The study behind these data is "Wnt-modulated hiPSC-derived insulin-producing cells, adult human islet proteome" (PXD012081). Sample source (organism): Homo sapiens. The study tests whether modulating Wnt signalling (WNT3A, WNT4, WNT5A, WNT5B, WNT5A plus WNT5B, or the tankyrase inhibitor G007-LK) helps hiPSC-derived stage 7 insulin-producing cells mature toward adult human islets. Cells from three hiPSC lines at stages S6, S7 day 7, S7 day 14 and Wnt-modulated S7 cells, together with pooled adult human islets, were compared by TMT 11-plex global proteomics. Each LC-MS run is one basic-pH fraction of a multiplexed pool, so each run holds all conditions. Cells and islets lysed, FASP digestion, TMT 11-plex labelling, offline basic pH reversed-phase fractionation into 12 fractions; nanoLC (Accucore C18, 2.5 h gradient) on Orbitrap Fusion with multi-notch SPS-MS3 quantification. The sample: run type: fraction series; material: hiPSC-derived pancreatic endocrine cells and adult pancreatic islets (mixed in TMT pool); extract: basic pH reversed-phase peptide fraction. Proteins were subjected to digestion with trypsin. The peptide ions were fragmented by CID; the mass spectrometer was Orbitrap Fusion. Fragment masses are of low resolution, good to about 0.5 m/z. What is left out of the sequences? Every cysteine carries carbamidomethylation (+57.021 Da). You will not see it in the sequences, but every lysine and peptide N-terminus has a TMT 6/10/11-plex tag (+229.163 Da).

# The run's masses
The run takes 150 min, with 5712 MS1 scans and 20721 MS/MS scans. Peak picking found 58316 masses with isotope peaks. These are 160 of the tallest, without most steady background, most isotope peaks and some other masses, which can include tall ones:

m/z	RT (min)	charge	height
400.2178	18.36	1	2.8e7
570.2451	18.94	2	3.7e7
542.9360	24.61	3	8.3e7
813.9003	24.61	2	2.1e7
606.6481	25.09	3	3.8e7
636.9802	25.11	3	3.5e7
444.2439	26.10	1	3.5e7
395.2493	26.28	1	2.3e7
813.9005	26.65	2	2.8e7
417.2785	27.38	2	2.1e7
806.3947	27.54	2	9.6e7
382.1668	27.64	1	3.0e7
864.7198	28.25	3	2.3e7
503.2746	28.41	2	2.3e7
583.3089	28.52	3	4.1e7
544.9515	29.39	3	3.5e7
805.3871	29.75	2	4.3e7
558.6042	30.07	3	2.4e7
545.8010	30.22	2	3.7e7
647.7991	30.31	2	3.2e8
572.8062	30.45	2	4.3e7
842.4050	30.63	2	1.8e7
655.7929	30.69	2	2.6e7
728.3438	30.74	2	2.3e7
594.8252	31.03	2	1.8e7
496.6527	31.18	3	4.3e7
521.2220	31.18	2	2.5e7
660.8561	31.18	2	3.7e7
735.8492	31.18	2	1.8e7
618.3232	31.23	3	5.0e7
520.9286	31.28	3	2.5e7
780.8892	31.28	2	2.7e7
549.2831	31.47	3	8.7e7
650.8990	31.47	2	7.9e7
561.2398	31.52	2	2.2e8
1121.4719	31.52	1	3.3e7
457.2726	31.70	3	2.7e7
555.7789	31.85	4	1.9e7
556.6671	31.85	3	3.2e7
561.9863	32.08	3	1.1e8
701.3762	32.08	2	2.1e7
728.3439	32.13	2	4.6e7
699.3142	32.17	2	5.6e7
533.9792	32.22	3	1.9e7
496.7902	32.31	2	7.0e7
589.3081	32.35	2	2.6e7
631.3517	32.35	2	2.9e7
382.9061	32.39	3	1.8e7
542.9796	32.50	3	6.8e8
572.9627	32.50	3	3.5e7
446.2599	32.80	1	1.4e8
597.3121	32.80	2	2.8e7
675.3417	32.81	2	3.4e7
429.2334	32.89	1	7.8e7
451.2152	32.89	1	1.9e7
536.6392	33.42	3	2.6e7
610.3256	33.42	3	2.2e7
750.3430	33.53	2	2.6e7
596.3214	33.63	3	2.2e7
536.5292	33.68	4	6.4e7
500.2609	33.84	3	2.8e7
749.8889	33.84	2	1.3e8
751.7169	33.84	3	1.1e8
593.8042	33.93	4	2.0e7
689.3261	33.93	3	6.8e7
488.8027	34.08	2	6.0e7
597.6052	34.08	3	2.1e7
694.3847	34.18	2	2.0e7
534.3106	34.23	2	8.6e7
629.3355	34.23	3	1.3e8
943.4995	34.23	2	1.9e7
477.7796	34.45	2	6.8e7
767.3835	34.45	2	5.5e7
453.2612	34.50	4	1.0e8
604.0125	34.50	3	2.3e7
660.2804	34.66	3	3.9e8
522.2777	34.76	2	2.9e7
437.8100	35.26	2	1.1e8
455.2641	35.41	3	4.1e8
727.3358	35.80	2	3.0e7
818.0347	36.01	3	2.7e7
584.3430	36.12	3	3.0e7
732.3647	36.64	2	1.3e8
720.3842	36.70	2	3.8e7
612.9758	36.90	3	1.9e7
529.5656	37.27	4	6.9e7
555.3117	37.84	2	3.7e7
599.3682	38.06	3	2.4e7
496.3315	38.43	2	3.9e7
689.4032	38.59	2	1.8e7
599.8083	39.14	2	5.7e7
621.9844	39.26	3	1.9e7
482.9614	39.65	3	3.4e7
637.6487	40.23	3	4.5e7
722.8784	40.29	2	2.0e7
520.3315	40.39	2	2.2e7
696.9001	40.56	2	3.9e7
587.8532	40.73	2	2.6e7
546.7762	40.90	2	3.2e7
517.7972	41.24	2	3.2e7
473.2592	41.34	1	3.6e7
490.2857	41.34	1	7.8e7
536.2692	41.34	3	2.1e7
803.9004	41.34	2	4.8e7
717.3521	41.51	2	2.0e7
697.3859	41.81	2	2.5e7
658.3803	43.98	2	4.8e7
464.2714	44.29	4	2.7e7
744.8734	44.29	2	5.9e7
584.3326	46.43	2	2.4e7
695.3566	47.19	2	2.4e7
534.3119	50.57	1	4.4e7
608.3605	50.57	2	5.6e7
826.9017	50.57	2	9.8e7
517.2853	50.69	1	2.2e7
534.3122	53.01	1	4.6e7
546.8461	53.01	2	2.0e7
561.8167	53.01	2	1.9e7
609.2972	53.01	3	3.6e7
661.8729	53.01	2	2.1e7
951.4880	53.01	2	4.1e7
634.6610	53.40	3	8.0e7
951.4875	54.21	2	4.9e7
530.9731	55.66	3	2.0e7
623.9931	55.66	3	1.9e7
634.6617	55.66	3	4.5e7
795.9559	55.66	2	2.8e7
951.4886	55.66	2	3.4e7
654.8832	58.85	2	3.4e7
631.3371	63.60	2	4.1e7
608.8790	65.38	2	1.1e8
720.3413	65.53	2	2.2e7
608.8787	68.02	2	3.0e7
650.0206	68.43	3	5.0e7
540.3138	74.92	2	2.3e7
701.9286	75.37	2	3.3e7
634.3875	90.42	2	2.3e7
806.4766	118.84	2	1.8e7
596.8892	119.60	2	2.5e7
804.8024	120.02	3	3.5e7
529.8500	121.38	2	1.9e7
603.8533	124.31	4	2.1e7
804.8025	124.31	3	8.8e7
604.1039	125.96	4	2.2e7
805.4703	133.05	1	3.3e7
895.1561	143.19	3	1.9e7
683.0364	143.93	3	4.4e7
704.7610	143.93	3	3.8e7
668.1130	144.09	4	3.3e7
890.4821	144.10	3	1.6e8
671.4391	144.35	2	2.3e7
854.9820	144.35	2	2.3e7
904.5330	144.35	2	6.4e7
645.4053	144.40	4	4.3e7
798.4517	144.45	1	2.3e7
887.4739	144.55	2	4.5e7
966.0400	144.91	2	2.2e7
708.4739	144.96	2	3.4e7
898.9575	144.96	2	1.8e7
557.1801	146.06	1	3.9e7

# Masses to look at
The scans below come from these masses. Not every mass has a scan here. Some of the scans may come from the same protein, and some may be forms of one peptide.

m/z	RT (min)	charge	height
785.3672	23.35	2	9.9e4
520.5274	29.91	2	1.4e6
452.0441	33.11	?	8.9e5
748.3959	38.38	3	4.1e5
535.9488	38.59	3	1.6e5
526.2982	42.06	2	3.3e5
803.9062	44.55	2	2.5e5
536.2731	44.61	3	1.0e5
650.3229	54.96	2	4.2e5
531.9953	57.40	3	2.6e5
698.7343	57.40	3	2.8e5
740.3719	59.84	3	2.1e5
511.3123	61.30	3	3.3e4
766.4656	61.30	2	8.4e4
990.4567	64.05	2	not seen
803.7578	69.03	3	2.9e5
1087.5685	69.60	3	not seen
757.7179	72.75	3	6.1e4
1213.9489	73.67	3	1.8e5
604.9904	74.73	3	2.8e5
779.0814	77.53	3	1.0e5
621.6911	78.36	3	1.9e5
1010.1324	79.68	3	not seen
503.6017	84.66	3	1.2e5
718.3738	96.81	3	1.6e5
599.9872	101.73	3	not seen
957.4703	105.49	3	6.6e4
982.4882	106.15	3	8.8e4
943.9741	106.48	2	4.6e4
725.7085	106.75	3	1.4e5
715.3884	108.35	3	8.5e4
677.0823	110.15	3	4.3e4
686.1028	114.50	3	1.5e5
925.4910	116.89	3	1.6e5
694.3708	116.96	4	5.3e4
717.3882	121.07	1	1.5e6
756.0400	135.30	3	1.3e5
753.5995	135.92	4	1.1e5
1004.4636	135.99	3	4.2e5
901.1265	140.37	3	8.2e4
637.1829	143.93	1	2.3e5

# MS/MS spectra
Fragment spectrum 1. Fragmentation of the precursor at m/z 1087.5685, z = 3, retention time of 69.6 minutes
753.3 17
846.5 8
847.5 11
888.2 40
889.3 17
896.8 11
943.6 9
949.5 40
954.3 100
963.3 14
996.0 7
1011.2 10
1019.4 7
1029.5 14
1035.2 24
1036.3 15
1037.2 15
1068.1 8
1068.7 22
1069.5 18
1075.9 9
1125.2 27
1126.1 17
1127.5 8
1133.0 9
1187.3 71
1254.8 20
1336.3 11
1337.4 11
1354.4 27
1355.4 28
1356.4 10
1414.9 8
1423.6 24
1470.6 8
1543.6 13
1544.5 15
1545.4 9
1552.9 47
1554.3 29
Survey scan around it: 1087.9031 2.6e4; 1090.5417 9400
Peak labels: y6+ = 753.3 | b8++ = 846.5 | b4+ = 888.2 | b4+ isotope = 889.3 | y19+++ = 949.5 | b10++ = 954.3 | y14++ = 963.3 | y8+ = 996.0 | b11++ = 1011.2 | b20+++ = 1029.5 | b12++ = 1068.7 | y9+ = 1125.2 | y9+ isotope = 1126.1 | b13++ = 1133.0 | y17++ = 1187.3 | b15++ = 1254.8 | y11+ = 1354.4 | y11+ isotope = 1355.4 | y19++ = 1423.6 | b20++ = 1543.6
Likeliest peptide: ADKDYHFKVDNDENEHQLSLR
Reliability: 0.99

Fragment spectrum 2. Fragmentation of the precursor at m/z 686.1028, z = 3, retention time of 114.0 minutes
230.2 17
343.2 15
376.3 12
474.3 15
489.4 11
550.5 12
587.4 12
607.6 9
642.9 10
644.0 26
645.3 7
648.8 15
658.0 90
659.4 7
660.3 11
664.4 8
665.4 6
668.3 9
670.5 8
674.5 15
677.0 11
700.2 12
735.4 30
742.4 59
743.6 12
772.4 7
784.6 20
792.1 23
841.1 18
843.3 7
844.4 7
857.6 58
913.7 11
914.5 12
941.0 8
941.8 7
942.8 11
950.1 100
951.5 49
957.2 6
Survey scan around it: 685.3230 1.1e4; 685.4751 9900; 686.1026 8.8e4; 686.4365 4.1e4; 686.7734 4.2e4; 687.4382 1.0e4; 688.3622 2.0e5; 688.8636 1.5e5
Peak labels: b1+ = 343.2 | y1+ = 376.3 | b2+ = 474.3 | y2+ = 489.4 | y6++ = 550.5 | b3+ = 587.4 | y7++ = 607.6 | y8++ = 642.9 | y4+ = 645.3 | b8-H2O++ = 648.8 | b8++ = 658.0 | y9++ = 700.2 | y10++ or b10++ = 735.4 | y5+ = 742.4 | y5+ isotope = 743.6 | b5+ = 772.4 | b11++ = 784.6 | y11++ = 792.1 | b12++ = 841.1 | y12++ = 857.6
Likeliest peptide: IMIANANKPGVLK
Reliability: 0.99

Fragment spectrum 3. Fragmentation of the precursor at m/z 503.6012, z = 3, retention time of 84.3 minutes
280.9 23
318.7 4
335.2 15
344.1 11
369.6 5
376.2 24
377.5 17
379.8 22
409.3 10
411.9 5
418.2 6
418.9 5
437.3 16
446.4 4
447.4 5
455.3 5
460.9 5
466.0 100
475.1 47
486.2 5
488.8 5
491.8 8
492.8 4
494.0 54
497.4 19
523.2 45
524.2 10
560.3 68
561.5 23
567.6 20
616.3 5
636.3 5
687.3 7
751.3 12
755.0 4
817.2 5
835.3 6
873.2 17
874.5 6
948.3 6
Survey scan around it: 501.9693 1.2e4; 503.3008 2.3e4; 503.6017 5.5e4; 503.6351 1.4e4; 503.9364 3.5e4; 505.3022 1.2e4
Peak labels: y5++ = 318.7 | b5++ = 344.1 | y3+ or y6++ = 376.2 | b6++ = 379.8 | y7++ = 411.9 | b7++ = 437.3 | y8++ = 447.4 | y9-H2O++ = 488.8 | b8++ = 494.0 | y4+ = 523.2 | y4+ isotope = 524.2 | b9++ = 567.6 | b4+ = 616.3 | y5+ = 636.3 | b5+ = 687.3 | y6+ = 751.3 | b7+ = 873.2
Likeliest peptide: GEVTAADLFNSR
Reliability: 0.99

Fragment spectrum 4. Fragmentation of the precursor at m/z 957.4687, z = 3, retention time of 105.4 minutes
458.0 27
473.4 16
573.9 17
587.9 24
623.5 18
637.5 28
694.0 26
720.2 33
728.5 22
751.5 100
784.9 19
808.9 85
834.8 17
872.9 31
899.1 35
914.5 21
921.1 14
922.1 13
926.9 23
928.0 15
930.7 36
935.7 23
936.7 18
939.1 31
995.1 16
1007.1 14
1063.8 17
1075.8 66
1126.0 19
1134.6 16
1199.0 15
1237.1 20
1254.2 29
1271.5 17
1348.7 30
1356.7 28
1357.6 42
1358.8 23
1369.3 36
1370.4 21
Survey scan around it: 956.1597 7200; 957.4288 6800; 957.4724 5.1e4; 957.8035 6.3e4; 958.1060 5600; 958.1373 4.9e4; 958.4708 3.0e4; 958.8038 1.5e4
Peak labels: b2+ or b4++ = 458.0 | b6++ = 587.9 | b7++ = 637.5 | b8++ = 694.0 | y6+ = 720.2 | b9++ = 751.5 | b10++ = 808.9 | b11++ = 872.9 | b4+ = 914.5 | y15++ = 930.7 | y8+ = 995.1 | b14++ = 1075.8 | y9+ = 1126.0 | y10+ = 1254.2 | y19++ = 1271.5 | b19++ = 1348.7 | y11+ = 1369.3 | y11+ isotope = 1370.4
Likeliest peptide: VEVKPYVLDDQMCDECQGAR
Reliability: 0.99

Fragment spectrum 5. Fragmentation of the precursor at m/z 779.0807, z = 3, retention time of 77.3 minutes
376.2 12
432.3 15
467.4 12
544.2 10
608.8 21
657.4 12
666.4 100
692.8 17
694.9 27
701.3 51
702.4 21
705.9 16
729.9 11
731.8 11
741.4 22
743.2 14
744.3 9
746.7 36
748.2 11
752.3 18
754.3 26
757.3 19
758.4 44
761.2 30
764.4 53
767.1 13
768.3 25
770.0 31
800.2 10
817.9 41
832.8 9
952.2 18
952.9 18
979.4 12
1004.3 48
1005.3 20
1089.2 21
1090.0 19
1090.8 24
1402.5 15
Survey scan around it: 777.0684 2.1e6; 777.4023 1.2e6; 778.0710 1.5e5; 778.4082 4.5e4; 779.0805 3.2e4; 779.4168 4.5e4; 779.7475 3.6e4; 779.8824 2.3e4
Peak labels: b2+ = 432.3 | b5++ = 467.4 | b7++ = 544.2 | b8++ = 608.8 | b9-H2O++ = 657.4 | b9++ = 666.4 | y14-H2O++ = 692.8 | b10++ = 694.9 | y7+ = 701.3 | y7+ isotope = 702.4 | b11++ = 768.3 | y8+ = 800.2 | b12++ = 817.9 | y17++ = 952.9 | y14+ = 1402.5
Likeliest peptide: SDKGSPGEDGFVPSALGTR
Reliability: 0.90

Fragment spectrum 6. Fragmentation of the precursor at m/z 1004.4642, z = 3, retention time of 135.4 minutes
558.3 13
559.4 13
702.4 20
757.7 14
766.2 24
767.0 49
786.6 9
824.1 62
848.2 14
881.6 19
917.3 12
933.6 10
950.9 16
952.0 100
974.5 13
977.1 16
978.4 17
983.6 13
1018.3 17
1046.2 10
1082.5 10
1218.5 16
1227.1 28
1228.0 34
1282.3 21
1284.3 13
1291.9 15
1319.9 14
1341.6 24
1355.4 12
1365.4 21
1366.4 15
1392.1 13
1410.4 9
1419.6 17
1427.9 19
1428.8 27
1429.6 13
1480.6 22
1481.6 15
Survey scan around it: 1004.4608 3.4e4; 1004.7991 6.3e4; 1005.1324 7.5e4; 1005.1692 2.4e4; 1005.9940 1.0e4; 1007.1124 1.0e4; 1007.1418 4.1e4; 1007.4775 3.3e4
Peak labels: y5+ = 558.3 | y13++ = 766.2 | y7+ = 786.6 | y14++ = 824.1 | b5+ = 848.2 | y15++ = 881.6 | y8+ = 917.3 | b15-H2O++ = 974.5 | b15++ = 983.6 | y18++ = 1018.3 | y9+ = 1046.2 | y19++ = 1082.5 | y21++ = 1227.1 | b19++ = 1228.0 | b20++ = 1284.3 | y22++ = 1291.9 | b21++ = 1319.9 | b22++ = 1355.4 | b10+ = 1365.4 | b10+ isotope = 1366.4 | b23++ = 1419.6 | b11+ = 1480.6 | b11+ isotope = 1481.6
Likeliest peptide: TVECEEGSEDDESLREMVELAAQR
Reliability: 0.99

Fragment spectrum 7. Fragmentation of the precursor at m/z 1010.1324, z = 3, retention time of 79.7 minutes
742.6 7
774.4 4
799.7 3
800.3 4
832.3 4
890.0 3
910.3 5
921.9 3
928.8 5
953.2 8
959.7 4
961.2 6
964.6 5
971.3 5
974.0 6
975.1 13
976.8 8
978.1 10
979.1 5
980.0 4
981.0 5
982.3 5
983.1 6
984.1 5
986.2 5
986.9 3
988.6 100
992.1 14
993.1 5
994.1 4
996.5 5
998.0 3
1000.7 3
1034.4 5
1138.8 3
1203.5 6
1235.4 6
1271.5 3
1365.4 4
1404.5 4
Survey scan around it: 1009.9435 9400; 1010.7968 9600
Peak labels: y13++ = 774.4 | y17-H2O++ = 988.6 | b7+ = 1034.4 | b10+ = 1365.4
Likeliest peptide: TVECEEGSEDDESLREM[Oxidation]VELAAQR isolated at M+1
Reliability: 0.45

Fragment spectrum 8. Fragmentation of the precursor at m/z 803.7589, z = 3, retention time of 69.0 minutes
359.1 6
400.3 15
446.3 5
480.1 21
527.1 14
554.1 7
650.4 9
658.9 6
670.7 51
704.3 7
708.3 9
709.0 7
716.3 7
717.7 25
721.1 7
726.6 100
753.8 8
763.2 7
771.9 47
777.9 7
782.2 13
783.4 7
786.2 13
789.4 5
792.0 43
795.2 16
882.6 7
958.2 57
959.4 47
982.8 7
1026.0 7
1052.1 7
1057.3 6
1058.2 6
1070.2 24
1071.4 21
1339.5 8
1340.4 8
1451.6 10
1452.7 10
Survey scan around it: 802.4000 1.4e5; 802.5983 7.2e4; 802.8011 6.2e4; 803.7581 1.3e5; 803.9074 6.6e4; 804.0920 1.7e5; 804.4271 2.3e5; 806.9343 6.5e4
Peak labels: y3+ = 359.1 | b2+ = 400.3 | y4+ = 446.3 | y10++ or b3-NH3+ = 480.1 | b4+ = 554.1 | y14++ = 670.7 | b14++ = 726.6 | y8-H2O+ = 786.2 | y10+ = 958.2 | b20++ = 982.8 | b21++ = 1026.0 | y11+ = 1057.3 | y14+ = 1339.5 | y14+ isotope = 1340.4 | b14+ = 1451.6 | b14+ isotope = 1452.7
Likeliest peptide: VAPGPSSGSTPGQVPGSSALSSPR
Reliability: 0.90

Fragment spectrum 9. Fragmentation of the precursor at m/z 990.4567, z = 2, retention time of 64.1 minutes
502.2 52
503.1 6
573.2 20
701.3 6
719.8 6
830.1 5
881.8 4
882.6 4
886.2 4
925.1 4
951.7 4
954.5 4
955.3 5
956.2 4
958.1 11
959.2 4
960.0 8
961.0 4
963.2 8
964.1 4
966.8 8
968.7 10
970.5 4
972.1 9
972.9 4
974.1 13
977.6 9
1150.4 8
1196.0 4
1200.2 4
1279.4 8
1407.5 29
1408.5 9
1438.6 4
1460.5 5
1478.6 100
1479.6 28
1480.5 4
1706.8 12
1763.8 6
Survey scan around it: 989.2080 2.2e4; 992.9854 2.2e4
Peak labels: y5+ = 502.2 | y5+ isotope = 503.1 | y6+ = 573.2 | y8+ = 701.3 | y9+ = 830.1 | b10+ = 1150.4 | b11+ = 1279.4 | b13+ = 1407.5 | b13+ isotope = 1408.5 | b14-H2O+ = 1460.5 | b14+ = 1478.6 | b14+ isotope = 1479.6 | b16+ = 1706.8 | b17+ = 1763.8
Likeliest peptide: DSSAGSDTSLEGAAPMGPT
Reliability: 0.90

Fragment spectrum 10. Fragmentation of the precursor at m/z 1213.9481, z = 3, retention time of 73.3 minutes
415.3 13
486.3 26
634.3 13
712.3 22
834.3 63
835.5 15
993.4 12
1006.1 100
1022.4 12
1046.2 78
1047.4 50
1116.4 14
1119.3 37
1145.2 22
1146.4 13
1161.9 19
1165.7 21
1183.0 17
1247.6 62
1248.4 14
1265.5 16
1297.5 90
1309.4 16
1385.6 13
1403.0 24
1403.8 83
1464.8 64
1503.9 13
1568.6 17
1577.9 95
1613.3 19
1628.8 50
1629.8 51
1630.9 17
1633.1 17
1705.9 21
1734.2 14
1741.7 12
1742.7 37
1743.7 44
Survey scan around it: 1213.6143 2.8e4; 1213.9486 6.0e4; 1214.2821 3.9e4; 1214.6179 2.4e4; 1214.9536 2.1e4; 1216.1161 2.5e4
Peak labels: b3+ = 415.3 | b4+ = 486.3 | y3+ = 634.3 | b6+ = 712.3 | y5+ = 834.3 | y13++ = 993.4 | b17++ = 1006.1 | y14++ = 1022.4 | y7+ = 1046.2 | y7+ isotope = 1047.4 | y16++ = 1116.4 | b19++ = 1119.3 | y8+ = 1145.2 | y8+ isotope = 1146.4 | y17++ = 1165.7 | b20++ = 1183.0 | b21++ = 1247.6 | y19++ = 1265.5 | b22++ = 1297.5 | b12+ = 1309.4 | y10-NH3+ = 1385.6 | b24++ = 1403.0 | y12+ = 1628.8 | y12+ isotope = 1629.8
Likeliest peptide: GGAAPEGPNEAEVTSGKPEQEVPDAEEEK isolated at M+1
Reliability: 0.70
Also possible: GGAAPEGPN[Deamidated]EAEVTSGKPEQEVPDAEEEK 0.15

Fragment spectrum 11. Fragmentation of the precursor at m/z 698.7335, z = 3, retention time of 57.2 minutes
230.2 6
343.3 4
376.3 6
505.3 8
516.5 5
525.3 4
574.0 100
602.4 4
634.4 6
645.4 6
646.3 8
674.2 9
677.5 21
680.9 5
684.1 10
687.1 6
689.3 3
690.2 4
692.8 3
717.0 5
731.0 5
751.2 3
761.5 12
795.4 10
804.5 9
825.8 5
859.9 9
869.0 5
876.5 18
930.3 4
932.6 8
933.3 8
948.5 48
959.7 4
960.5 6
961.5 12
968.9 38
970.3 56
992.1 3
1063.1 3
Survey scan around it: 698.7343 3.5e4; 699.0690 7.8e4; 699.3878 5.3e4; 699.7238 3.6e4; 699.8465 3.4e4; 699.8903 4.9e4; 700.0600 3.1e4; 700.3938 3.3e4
Peak labels: b1+ = 343.3 | y1+ = 376.3 | y2+ = 505.3 | b5++ = 516.5 | b6++ = 574.0 | b7++ = 602.4 | y3+ = 634.4 | b9++ = 674.2 | b10++ = 731.0 | y10++ = 761.5 | b11++ = 795.4 | y5+ = 804.5 | b12++ = 859.9 | y12++ = 876.5 | y7+ = 948.5
Likeliest peptide: LTETKDGSGLEEK
Reliability: 0.99

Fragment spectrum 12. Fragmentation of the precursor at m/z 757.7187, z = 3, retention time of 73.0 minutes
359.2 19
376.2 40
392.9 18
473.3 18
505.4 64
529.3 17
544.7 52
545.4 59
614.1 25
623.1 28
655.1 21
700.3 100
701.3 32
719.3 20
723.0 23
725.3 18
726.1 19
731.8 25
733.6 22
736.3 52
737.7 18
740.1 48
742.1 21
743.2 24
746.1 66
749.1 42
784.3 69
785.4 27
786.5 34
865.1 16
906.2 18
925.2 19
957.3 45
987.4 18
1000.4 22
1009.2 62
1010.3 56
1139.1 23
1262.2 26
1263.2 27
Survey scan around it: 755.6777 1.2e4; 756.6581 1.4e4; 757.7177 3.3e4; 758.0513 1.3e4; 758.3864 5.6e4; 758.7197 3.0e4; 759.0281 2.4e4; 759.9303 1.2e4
Peak labels: y3+ = 359.2 | y10++ = 505.4 | b4+ = 700.3 | b4+ isotope = 701.3 | y14++ = 737.7 | y8+ = 784.3 | y8+ isotope = 785.4 | y15++ = 786.5 | b14++ = 865.1 | b6+ = 925.2 | b16++ = 957.3 | b17++ = 1000.4 | y10+ = 1009.2 | b9+ = 1262.2
Likeliest peptide: NPQMPQYSSPQPGSALSPR
Reliability: 0.90

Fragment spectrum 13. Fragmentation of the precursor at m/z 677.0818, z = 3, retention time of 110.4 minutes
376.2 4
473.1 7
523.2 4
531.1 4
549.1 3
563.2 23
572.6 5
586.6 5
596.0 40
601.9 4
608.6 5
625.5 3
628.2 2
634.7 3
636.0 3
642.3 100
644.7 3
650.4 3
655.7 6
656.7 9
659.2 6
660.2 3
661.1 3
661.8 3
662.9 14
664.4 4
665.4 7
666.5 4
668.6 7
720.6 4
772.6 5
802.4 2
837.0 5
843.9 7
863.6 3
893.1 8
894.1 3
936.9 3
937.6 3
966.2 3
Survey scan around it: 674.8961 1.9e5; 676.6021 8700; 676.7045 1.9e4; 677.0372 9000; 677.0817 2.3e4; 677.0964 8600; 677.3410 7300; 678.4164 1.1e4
Peak labels: b9+++ = 563.2 | b10+++ = 596.0 | y10++ = 656.7 | b10++ = 893.1
Likeliest peptide: MKPEVTALKVPE
Reliability: 0.55

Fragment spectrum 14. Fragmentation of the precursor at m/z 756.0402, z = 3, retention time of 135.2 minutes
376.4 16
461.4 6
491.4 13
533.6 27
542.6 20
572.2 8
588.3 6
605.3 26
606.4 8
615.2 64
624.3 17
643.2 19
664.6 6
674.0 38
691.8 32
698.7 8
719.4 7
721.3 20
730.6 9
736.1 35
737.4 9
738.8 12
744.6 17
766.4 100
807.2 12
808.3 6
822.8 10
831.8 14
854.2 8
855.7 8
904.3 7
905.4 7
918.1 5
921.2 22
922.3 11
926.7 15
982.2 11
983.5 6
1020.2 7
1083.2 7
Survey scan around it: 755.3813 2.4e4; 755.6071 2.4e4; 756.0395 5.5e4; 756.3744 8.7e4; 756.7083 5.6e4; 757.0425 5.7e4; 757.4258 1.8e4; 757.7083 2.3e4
Peak labels: y1+ = 376.4 | y6++ = 461.4 | y2+ = 491.4 | b7++ = 542.6 | y3-NH3+ = 588.3 | y3+ = 605.3 | y3+ isotope = 606.4 | y9++ = 643.2 | y4-NH3+ = 719.4 | b10-H2O++ = 721.3 | b10++ = 730.6 | y4+ = 736.1 | y5+ = 807.2 | y5+ isotope = 808.3 | b12++ = 831.8 | b5+ = 854.2 | y6-NH3+ = 904.3 | y6+ = 921.2 | y6+ isotope = 922.3 | b6+ = 982.2
Likeliest peptide: CMAVYQTYVNAMNDK
Reliability: 0.99

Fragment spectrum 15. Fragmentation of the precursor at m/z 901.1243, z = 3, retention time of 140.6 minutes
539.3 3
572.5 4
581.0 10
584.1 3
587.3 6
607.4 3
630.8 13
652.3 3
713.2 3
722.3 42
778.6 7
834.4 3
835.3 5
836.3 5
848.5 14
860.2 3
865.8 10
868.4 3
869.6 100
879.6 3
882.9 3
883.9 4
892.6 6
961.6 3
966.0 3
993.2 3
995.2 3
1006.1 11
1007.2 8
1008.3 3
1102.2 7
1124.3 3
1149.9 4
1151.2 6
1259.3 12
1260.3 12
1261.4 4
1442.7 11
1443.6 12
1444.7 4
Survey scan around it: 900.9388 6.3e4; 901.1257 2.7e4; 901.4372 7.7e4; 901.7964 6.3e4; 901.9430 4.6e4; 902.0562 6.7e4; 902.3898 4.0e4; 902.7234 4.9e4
Peak labels: y2+ = 539.3 | b8++ = 581.0 | b9++ = 630.8 | y3+ = 652.3 | y10++ = 722.3 | y13++ = 848.5 | b6+ = 1006.1 | b6+ isotope = 1007.2 | b9+ = 1259.3 | b9+ isotope = 1260.3 | y10+ = 1442.7 | y10+ isotope = 1443.6
Likeliest peptide: YEPCLNPGVPEN[Deamidated]GYQTLYK
Reliability: 0.55
Also possible: YEPCLNPGVPENGYQ[Deamidated]TLYK 0.30
These differ only in where the modification sits.

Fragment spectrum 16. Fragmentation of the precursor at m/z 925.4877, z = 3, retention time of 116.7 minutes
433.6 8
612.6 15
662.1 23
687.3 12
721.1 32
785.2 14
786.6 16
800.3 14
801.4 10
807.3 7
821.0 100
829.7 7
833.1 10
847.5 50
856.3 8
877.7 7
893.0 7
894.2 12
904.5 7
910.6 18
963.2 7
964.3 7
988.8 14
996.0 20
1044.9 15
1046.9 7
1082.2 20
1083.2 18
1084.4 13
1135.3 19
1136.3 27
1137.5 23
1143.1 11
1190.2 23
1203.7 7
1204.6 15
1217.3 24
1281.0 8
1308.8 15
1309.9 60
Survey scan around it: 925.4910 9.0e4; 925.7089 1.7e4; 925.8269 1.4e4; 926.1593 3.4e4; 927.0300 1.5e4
Peak labels: b4+ = 687.3 | y8+ = 785.2 | b5+ = 800.3 | y15++ = 877.7 | b14++ = 996.0 | y18++ = 1044.9 | y20++ = 1136.3 | b19++ = 1203.7
Likeliest peptide: LCALLYGDAEKPAESGGSQPPR
Reliability: 0.90

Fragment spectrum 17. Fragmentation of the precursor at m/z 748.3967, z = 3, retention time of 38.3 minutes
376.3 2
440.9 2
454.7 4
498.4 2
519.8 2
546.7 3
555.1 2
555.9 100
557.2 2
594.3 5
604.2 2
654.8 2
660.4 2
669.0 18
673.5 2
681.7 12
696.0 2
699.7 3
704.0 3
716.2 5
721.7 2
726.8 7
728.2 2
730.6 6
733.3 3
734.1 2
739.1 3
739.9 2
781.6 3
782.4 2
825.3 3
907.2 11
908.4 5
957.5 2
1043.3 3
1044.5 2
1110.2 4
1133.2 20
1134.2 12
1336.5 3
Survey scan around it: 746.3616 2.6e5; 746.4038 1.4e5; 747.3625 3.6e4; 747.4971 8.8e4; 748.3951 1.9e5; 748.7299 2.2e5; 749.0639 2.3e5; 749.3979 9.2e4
Peak labels: b5++ = 498.4 | b6++ = 555.9 | y6+ = 594.3 | b7++ = 604.2 | b8++ = 669.0 | b10++ = 781.6 | b11++ = 825.3 | y9+ = 907.2 | b6+ = 1110.2 | y11+ = 1133.2 | y11+ isotope = 1134.2 | b8+ = 1336.5
Likeliest peptide: KTGYSDPEPESPPAPGR
Reliability: 0.99

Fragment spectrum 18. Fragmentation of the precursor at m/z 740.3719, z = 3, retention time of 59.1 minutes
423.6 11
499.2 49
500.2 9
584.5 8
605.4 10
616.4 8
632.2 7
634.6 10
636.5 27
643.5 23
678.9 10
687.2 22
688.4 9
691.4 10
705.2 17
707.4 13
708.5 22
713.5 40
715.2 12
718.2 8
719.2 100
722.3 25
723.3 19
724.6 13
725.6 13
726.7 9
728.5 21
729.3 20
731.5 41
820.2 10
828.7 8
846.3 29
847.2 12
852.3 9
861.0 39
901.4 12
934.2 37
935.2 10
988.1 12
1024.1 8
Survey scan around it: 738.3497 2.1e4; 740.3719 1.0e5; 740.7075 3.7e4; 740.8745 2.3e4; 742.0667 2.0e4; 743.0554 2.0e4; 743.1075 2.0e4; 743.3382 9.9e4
Peak labels: y4+ = 499.2 | y4+ isotope = 500.2 | y5+ = 636.5 | y11++ = 643.5 | b9++ = 687.2 | b3+ = 691.4 | y6-H2O+ = 731.5 | b4+ = 820.2 | y7+ = 846.3 | y7+ isotope = 847.2 | b12++ = 861.0 | b5+ = 934.2 | b5+ isotope = 935.2
Likeliest peptide: QWM[Oxidation]ENPNNNPIHPNLR
Reliability: 0.90

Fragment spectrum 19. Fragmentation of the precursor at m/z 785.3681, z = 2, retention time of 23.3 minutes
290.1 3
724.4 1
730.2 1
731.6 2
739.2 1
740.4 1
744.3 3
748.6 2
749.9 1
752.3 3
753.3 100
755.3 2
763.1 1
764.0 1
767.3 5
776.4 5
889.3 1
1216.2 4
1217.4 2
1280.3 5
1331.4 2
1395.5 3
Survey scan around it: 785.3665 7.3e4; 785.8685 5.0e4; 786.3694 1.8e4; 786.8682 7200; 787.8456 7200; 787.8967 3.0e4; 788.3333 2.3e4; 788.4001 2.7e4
Peak labels: y2+ = 290.1 | b6+ = 889.3 | b9+ = 1280.3 | b10+ = 1395.5
Likeliest peptide: STTQELM[Oxidation]EDDR
Reliability: 0.90

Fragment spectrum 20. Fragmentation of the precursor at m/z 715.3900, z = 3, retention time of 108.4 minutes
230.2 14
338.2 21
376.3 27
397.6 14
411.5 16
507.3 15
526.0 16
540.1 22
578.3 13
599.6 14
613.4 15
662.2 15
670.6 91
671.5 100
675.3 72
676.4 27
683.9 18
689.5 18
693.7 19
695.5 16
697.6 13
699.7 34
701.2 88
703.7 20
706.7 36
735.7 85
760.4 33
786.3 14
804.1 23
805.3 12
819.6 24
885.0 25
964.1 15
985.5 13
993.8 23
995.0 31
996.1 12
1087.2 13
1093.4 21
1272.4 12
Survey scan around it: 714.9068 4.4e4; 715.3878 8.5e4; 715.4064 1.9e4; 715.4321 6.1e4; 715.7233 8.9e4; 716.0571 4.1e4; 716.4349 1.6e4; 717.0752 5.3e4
Peak labels: y4++ or b2++ = 338.2 | y1+ = 376.3 | b3++ = 411.5 | y2+ = 507.3 | b5++ = 540.1 | y3+ = 578.3 | b6++ = 613.4 | b7++ = 670.6 | y4+ = 675.3 | y4+ isotope = 676.4 | y10++ or b8++ = 735.7 | y5-H2O+ = 786.3 | b10++ = 819.6 | b11++ = 885.0
Likeliest peptide: KSFPCFDEPAMK
Reliability: 0.99

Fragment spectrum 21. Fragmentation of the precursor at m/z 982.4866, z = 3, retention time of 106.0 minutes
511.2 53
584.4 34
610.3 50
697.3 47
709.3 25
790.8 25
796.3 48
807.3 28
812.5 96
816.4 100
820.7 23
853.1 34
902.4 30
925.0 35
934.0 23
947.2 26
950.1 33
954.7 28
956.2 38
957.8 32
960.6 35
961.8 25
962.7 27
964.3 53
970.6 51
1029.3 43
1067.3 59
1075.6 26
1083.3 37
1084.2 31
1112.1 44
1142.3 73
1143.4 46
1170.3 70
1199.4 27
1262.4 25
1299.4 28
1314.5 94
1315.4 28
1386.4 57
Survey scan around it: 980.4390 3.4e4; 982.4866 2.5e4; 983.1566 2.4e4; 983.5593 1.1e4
Peak labels: y4+ = 511.2 | b3+ = 584.4 | y5+ = 610.3 | b4+ = 697.3 | y6+ = 709.3 | y7+ = 796.3 | y16-H2O++ = 807.3 | b5+ = 812.5 | y16++ = 816.4 | y18++ = 902.4 | y8+ = 925.0 | b17++ = 960.6 | b7+ = 1029.3 | y21++ = 1067.3 | b19++ = 1075.6 | y10+ = 1083.3 | y10+ isotope = 1084.2 | b8+ = 1142.3 | b8+ isotope = 1143.4 | y11+ = 1170.3 | b9+ = 1199.4 | y12+ = 1299.4 | b10+ = 1314.5 | b10+ isotope = 1315.4 | y13+ = 1386.4
Likeliest peptide: QLLLDCGLGN[Deamidated]GSTSESGTESVVAQHR
Reliability: 0.95

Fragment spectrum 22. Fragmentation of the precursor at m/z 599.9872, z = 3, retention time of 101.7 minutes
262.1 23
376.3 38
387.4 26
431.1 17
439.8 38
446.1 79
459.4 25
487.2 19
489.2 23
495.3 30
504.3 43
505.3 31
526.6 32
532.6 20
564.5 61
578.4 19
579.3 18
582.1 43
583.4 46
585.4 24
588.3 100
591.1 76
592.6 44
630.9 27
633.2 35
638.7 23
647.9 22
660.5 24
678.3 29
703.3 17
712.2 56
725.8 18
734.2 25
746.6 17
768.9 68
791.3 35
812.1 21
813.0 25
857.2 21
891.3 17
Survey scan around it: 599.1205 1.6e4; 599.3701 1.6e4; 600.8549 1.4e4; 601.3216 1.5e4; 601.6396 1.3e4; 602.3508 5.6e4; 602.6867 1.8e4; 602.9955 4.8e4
Peak labels: y2+ = 262.1 | b7-H2O++ = 459.4 | y4-NH3+ = 487.2 | y4+ or y9++ = 504.3 | b8++ = 532.6 | b9++ = 583.4 | y5+ = 633.2 | b10-H2O++ = 638.7 | b10++ = 647.9 | b4-H2O+ = 660.5 | b4+ = 678.3 | b11-H2O++ = 703.3 | b11++ = 712.2 | y6+ = 734.2 | b12++ = 768.9 | b5+ = 791.3
Likeliest peptide: ALYTLSGETEELSR
Reliability: 0.90

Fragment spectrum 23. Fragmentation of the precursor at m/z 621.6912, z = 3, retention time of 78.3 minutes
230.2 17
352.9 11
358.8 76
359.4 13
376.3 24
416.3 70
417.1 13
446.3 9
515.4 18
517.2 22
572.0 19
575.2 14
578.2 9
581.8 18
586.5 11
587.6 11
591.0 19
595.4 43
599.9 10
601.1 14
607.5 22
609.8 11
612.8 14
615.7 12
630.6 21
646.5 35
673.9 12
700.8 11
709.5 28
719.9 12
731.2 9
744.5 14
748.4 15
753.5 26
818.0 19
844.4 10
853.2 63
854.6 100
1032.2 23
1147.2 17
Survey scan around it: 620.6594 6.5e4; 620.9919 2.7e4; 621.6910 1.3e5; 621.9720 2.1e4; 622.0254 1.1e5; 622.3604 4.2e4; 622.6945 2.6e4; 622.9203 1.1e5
Peak labels: y4++ = 358.8 | y1+ = 376.3 | y5++ = 416.3 | b2+ = 446.3 | b3+ or b8++ = 517.2 | b10++ = 609.8 | parent-H2O+++ = 615.7 | y10++ = 673.9 | y11++ = 709.5 | b5+ = 731.2 | b12++ = 744.5 | b8+ = 1032.2 | b9+ = 1147.2
Likeliest peptide: SEAITSVDDAIRK
Reliability: 0.99

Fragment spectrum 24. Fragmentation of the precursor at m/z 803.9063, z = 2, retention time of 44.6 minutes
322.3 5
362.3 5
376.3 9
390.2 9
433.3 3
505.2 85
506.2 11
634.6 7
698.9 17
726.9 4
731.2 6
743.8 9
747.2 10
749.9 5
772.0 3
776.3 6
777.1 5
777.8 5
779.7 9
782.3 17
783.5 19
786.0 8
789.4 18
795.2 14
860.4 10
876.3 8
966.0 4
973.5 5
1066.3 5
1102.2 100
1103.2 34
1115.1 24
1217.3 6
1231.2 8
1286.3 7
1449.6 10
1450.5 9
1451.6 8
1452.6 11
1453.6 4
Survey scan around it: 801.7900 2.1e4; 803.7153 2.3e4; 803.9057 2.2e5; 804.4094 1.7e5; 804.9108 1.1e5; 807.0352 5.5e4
Peak labels: a1+ = 362.3 | y1+ = 376.3 | b1+ = 390.2 | y2+ or b2+ = 505.2 | b4+ = 731.2 | y4+ = 747.2 | b5+ = 860.4 | y5+ = 876.3 | b6+ = 973.5 | b7+ or y7+ = 1102.2 | b8+ = 1231.2
Likeliest peptide: CDPEELEEK
Reliability: 0.99

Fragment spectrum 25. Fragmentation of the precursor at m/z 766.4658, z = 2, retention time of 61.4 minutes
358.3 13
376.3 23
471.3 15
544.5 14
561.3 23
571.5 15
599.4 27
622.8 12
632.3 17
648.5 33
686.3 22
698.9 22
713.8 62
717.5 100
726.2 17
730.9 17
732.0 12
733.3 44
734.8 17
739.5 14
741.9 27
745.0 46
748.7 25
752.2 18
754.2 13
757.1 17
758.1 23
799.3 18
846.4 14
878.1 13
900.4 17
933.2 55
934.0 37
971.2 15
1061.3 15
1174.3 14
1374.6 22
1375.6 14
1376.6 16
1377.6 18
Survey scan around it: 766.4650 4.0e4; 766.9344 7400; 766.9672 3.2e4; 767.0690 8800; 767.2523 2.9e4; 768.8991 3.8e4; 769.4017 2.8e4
Peak labels: b2+ or y1-H2O+ = 358.3 | y1+ = 376.3 | b3+ = 471.3 | y3+ = 561.3 | b4+ = 599.4 | y4+ = 632.3 | b5+ = 686.3 | y5+ = 733.3 | b6+ = 799.3 | y6+ = 846.4 | b7+ = 900.4 | y7+ = 933.2 | y7+ isotope = 934.0 | b8+ = 971.2 | y8+ = 1061.3
Likeliest peptide: GALQSITAGQK
Reliability: 0.99

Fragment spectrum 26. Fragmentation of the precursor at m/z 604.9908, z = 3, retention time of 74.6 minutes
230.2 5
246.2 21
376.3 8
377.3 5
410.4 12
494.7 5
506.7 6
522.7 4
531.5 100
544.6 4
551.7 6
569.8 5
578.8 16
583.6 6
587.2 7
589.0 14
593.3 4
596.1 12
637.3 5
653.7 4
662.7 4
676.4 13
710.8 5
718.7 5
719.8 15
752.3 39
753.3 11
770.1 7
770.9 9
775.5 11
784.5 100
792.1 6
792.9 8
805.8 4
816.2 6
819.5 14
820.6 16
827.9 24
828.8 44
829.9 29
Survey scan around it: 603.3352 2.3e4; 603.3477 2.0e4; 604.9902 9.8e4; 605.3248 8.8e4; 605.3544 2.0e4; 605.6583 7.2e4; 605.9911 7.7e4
Peak labels: y2+ = 246.2 | y5++ = 410.4 | y7++ = 531.5 | y8++ = 589.0 | b3+ = 637.3 | b7++ = 676.4 | b8++ = 719.8 | b4+ = 752.3 | b4+ isotope = 753.3 | b9-H2O++ = 775.5 | b9++ = 784.5 | y5+ = 819.5
Likeliest peptide: FMEDIEKSEAR
Reliability: 0.99

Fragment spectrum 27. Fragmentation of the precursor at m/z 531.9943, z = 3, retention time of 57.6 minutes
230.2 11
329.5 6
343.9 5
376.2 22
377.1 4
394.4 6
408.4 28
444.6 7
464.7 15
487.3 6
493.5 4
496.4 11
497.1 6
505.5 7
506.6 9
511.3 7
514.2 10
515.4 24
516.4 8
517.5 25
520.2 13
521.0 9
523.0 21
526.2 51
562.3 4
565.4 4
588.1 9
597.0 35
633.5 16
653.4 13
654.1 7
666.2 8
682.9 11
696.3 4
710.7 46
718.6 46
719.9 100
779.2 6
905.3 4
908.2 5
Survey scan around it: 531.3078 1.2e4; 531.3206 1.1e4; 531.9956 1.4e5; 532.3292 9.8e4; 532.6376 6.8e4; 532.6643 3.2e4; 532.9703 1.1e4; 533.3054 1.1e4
Peak labels: b2++ = 343.9 | b3++ = 408.4 | b4++ = 464.7 | b5-H2O++ = 506.6 | b5++ = 515.4 | parent-H2O+++ = 526.2 | y4+ = 565.4 | b6-H2O++ = 588.1 | b6++ = 597.0 | y8++ = 633.5 | b7++ = 653.4 | y5+ = 666.2 | b8++ = 710.7
Likeliest peptide: VKEITYINR
Reliability: 0.99

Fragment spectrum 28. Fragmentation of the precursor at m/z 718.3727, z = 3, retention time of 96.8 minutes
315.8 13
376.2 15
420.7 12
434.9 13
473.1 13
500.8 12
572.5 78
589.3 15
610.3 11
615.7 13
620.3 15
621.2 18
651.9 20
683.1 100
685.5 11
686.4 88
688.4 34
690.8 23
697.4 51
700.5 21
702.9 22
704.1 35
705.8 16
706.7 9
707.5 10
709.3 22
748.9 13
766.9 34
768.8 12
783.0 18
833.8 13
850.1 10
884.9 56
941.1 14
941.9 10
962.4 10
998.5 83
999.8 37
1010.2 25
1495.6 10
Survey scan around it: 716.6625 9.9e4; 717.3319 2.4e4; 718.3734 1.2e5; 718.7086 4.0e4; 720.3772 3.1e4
Peak labels: b4++ = 434.9 | b6++ = 572.5 | y5+ = 589.3 | y11-H2O++ = 690.8 | b8++ = 702.9 | b9++ = 783.0 | b11++ = 884.9 | b12++ = 941.9 | y12+ = 1495.6
Likeliest peptide: KAPLCDCTCFGLPR
Reliability: 0.99

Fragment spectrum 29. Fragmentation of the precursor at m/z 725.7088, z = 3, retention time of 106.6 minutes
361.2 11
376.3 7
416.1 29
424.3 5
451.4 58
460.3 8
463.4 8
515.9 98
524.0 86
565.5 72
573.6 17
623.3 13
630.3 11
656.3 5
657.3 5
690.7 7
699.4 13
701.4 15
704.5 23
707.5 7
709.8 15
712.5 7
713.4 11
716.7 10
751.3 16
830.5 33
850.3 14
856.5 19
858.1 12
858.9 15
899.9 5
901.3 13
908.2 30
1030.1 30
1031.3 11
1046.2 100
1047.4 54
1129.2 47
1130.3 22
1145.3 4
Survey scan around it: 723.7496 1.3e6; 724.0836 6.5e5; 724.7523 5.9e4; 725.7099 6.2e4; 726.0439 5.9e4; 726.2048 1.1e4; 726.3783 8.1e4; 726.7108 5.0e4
Peak labels: y3+ = 361.2 | y6++ = 376.3 | b7++ = 451.4 | y4+ = 460.3 | y9++ = 524.0 | b9++ = 565.5 | y10++ = 573.6 | y5+ = 623.3 | b4+ = 630.3 | b5+ = 701.4 | b12++ = 712.5 | y6+ = 751.3 | b6+ = 830.5 | y7+ = 850.3 | b14++ = 858.9 | y17-H2O++ = 899.9 | b7+ = 901.3 | b15++ = 908.2 | b8+ = 1030.1 | b8+ isotope = 1031.3 | y9+ = 1046.2 | y9+ isotope = 1047.4 | b9+ = 1129.2 | b9+ isotope = 1130.3 | y10+ = 1145.3
Likeliest peptide: EAAEAEAEVPVVQYVGER
Reliability: 0.99

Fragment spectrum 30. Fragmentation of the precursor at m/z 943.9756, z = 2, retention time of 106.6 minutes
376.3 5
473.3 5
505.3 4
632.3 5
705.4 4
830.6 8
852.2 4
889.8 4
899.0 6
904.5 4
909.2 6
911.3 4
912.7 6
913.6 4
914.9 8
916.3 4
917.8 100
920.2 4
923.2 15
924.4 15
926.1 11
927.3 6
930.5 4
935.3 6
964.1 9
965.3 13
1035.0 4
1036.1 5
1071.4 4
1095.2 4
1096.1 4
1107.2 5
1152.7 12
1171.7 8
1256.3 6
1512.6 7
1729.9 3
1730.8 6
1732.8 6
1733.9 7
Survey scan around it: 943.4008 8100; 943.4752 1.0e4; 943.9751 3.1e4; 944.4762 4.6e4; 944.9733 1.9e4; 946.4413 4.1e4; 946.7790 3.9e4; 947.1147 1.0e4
Peak labels: y1+ = 376.3 | y2+ = 505.3 | b3+ = 632.3 | y4+ = 705.4 | y5+ = 852.2 | y6+ = 923.2 | b6+ = 964.1
Likeliest peptide: CLECGDAFSLEK
Reliability: 0.90

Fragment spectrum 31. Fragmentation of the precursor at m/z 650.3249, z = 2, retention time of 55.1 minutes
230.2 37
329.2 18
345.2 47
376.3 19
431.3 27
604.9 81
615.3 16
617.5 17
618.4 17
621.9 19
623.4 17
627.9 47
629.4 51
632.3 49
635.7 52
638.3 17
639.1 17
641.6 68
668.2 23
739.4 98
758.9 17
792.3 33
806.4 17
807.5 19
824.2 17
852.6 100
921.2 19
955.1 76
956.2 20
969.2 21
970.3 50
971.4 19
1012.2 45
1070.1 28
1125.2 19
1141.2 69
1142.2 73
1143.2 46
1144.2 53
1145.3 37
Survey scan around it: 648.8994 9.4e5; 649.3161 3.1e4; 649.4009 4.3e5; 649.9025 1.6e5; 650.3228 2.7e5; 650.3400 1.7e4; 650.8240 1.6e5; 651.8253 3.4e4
Peak labels: b1+ = 345.2 | y3-NH3+ = 431.3 | y5-NH3+ = 615.3 | y5+ = 632.3 | parent-H2O++ = 641.6 | b3+ = 668.2 | b4+ = 739.4 | y6+ = 792.3 | b5+ = 852.6 | y7+ = 955.1 | y7+ isotope = 956.2 | b6+ = 1012.2
Likeliest peptide: DYCAICLR
Reliability: 0.99

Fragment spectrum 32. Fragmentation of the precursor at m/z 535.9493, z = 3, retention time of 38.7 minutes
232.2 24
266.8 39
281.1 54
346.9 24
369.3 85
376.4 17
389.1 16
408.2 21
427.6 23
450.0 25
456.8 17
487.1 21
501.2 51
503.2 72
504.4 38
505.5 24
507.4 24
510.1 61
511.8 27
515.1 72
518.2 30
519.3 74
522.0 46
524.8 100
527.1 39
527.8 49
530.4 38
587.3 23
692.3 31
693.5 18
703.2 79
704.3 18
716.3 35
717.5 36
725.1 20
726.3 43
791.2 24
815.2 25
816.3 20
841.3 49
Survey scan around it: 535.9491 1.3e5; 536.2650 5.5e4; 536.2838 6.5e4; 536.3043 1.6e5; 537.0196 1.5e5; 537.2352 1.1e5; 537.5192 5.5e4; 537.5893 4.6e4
Peak labels: y6++ = 408.2 | y3+ = 450.0 | b7-H2O++ = 501.2 | b7++ = 510.1 | y4+ = 587.3 | b4+ = 692.3 | y5+ or b10++ = 716.3 | b5+ = 791.2 | y6+ = 815.2
Likeliest peptide: YNQGVVEHFQR
Reliability: 0.90

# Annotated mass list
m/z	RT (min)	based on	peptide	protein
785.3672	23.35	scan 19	STTQELM[Oxidation]EDDR	EPPK1
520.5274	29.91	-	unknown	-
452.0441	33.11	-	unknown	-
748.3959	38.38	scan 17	KTGYSDPEPESPPAPGR	LMF1
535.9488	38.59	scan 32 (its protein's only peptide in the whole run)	YNQGVVEHFQR	PLCH1 (rests on one peptide)
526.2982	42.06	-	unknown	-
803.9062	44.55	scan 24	CDPEELEEK	DICER1
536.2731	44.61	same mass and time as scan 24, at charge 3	CDPEELEEK	DICER1
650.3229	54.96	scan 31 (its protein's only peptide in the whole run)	DYCAICLR	FHIP2A (rests on one peptide)
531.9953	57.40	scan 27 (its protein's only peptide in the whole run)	VKEITYINR	SFRP2 (rests on one peptide)
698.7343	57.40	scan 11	LTETKDGSGLEEK	NASP
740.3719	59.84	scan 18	QWM[Oxidation]ENPNNNPIHPNLR	ANPEP
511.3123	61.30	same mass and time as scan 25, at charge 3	GALQSITAGQK	KDM4A
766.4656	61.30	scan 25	GALQSITAGQK	KDM4A
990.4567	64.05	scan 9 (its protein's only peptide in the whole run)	DSSAGSDTSLEGAAPMGPT	SARM1 (rests on one peptide)
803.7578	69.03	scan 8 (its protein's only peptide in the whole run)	VAPGPSSGSTPGQVPGSSALSSPR	NAV1 (rests on one peptide)
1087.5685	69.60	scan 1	ADKDYHFKVDNDENEHQLSLR	NPM1
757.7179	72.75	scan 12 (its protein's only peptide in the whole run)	NPQMPQYSSPQPGSALSPR	ARID1A (rests on one peptide)
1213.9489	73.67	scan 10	GGAAPEGPNEAEVTSGKPEQEVPDAEEEK isolated at M+1 (modification uncertain)	NASP
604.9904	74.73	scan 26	FMEDIEKSEAR	DICER1
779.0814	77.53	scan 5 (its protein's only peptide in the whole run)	SDKGSPGEDGFVPSALGTR	EEF1AKMT2 (rests on one peptide)
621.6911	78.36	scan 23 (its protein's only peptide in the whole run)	SEAITSVDDAIRK	EPS8L2 (rests on one peptide)
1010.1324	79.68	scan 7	TVECEEGSEDDESLREM[Oxidation]VELAAQR isolated at M+1 (only a guess)	CPSF3, if the peptide is right
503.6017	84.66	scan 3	GEVTAADLFNSR	EPPK1
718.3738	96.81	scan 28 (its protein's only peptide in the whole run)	KAPLCDCTCFGLPR	SLC17A6 (rests on one peptide)
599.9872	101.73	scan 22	ALYTLSGETEELSR	CAMSAP3
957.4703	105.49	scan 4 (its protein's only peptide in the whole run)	VEVKPYVLDDQMCDECQGAR	CPEB2 (rests on one peptide)
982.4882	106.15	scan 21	QLLLDCGLGN[Deamidated]GSTSESGTESVVAQHR	BTAF1
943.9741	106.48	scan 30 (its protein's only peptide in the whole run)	CLECGDAFSLEK	ZNF687 (rests on one peptide)
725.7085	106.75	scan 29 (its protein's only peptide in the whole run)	EAAEAEAEVPVVQYVGER	RCC1L (rests on one peptide)
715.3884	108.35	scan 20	KSFPCFDEPAMK	ANPEP
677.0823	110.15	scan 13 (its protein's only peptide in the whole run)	MKPEVTALKVPE (uncertain)	ETNK1, if the peptide is right (rests on one peptide)
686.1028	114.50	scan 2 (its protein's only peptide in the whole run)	IMIANANKPGVLK	CLGN (rests on one peptide)
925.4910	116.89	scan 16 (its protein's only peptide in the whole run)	LCALLYGDAEKPAESGGSQPPR	GAD2 (rests on one peptide)
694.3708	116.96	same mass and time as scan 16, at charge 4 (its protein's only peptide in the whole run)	LCALLYGDAEKPAESGGSQPPR	GAD2 (rests on one peptide)
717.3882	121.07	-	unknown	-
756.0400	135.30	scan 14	CMAVYQTYVNAMNDK	CPSF3
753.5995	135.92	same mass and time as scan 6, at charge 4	TVECEEGSEDDESLREMVELAAQR	CPSF3
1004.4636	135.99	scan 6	TVECEEGSEDDESLREMVELAAQR	CPSF3
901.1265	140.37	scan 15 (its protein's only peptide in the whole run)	YEPCLNPGVPEN[Deamidated]GYQTLYK (site uncertain)	SEZ6L2 (rests on one peptide)
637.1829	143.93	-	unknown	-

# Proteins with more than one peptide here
- Scans 3 and 19: 2 peptides of Epiplakin (EPPK1, P58107). These scans cover residues 1852-1863 and 2205-2215 of its 5088 residues.
- Scans 6 and 14: 2 peptides of Cleavage and polyadenylation specificity factor subunit 3 (CPSF3, Q9UKF6). These scans cover residues 278-292 and 652-675 of its 684 residues. Scan 7 may belong here too.
- Scans 10 and 11: 2 peptides of Nuclear autoantigenic sperm protein (NASP, P49321). These scans cover residues 215-243 and 401-413 of its 788 residues.
- Scans 18 and 20: 2 peptides of Aminopeptidase N (ANPEP, P15144). These scans cover residues 219-230 and 778-793 of its 967 residues.
- Scans 24 and 26: 2 peptides of Endoribonuclease Dicer (DICER1, Q9UPY3). These scans cover residues 214-222 and 896-906 of its 1922 residues.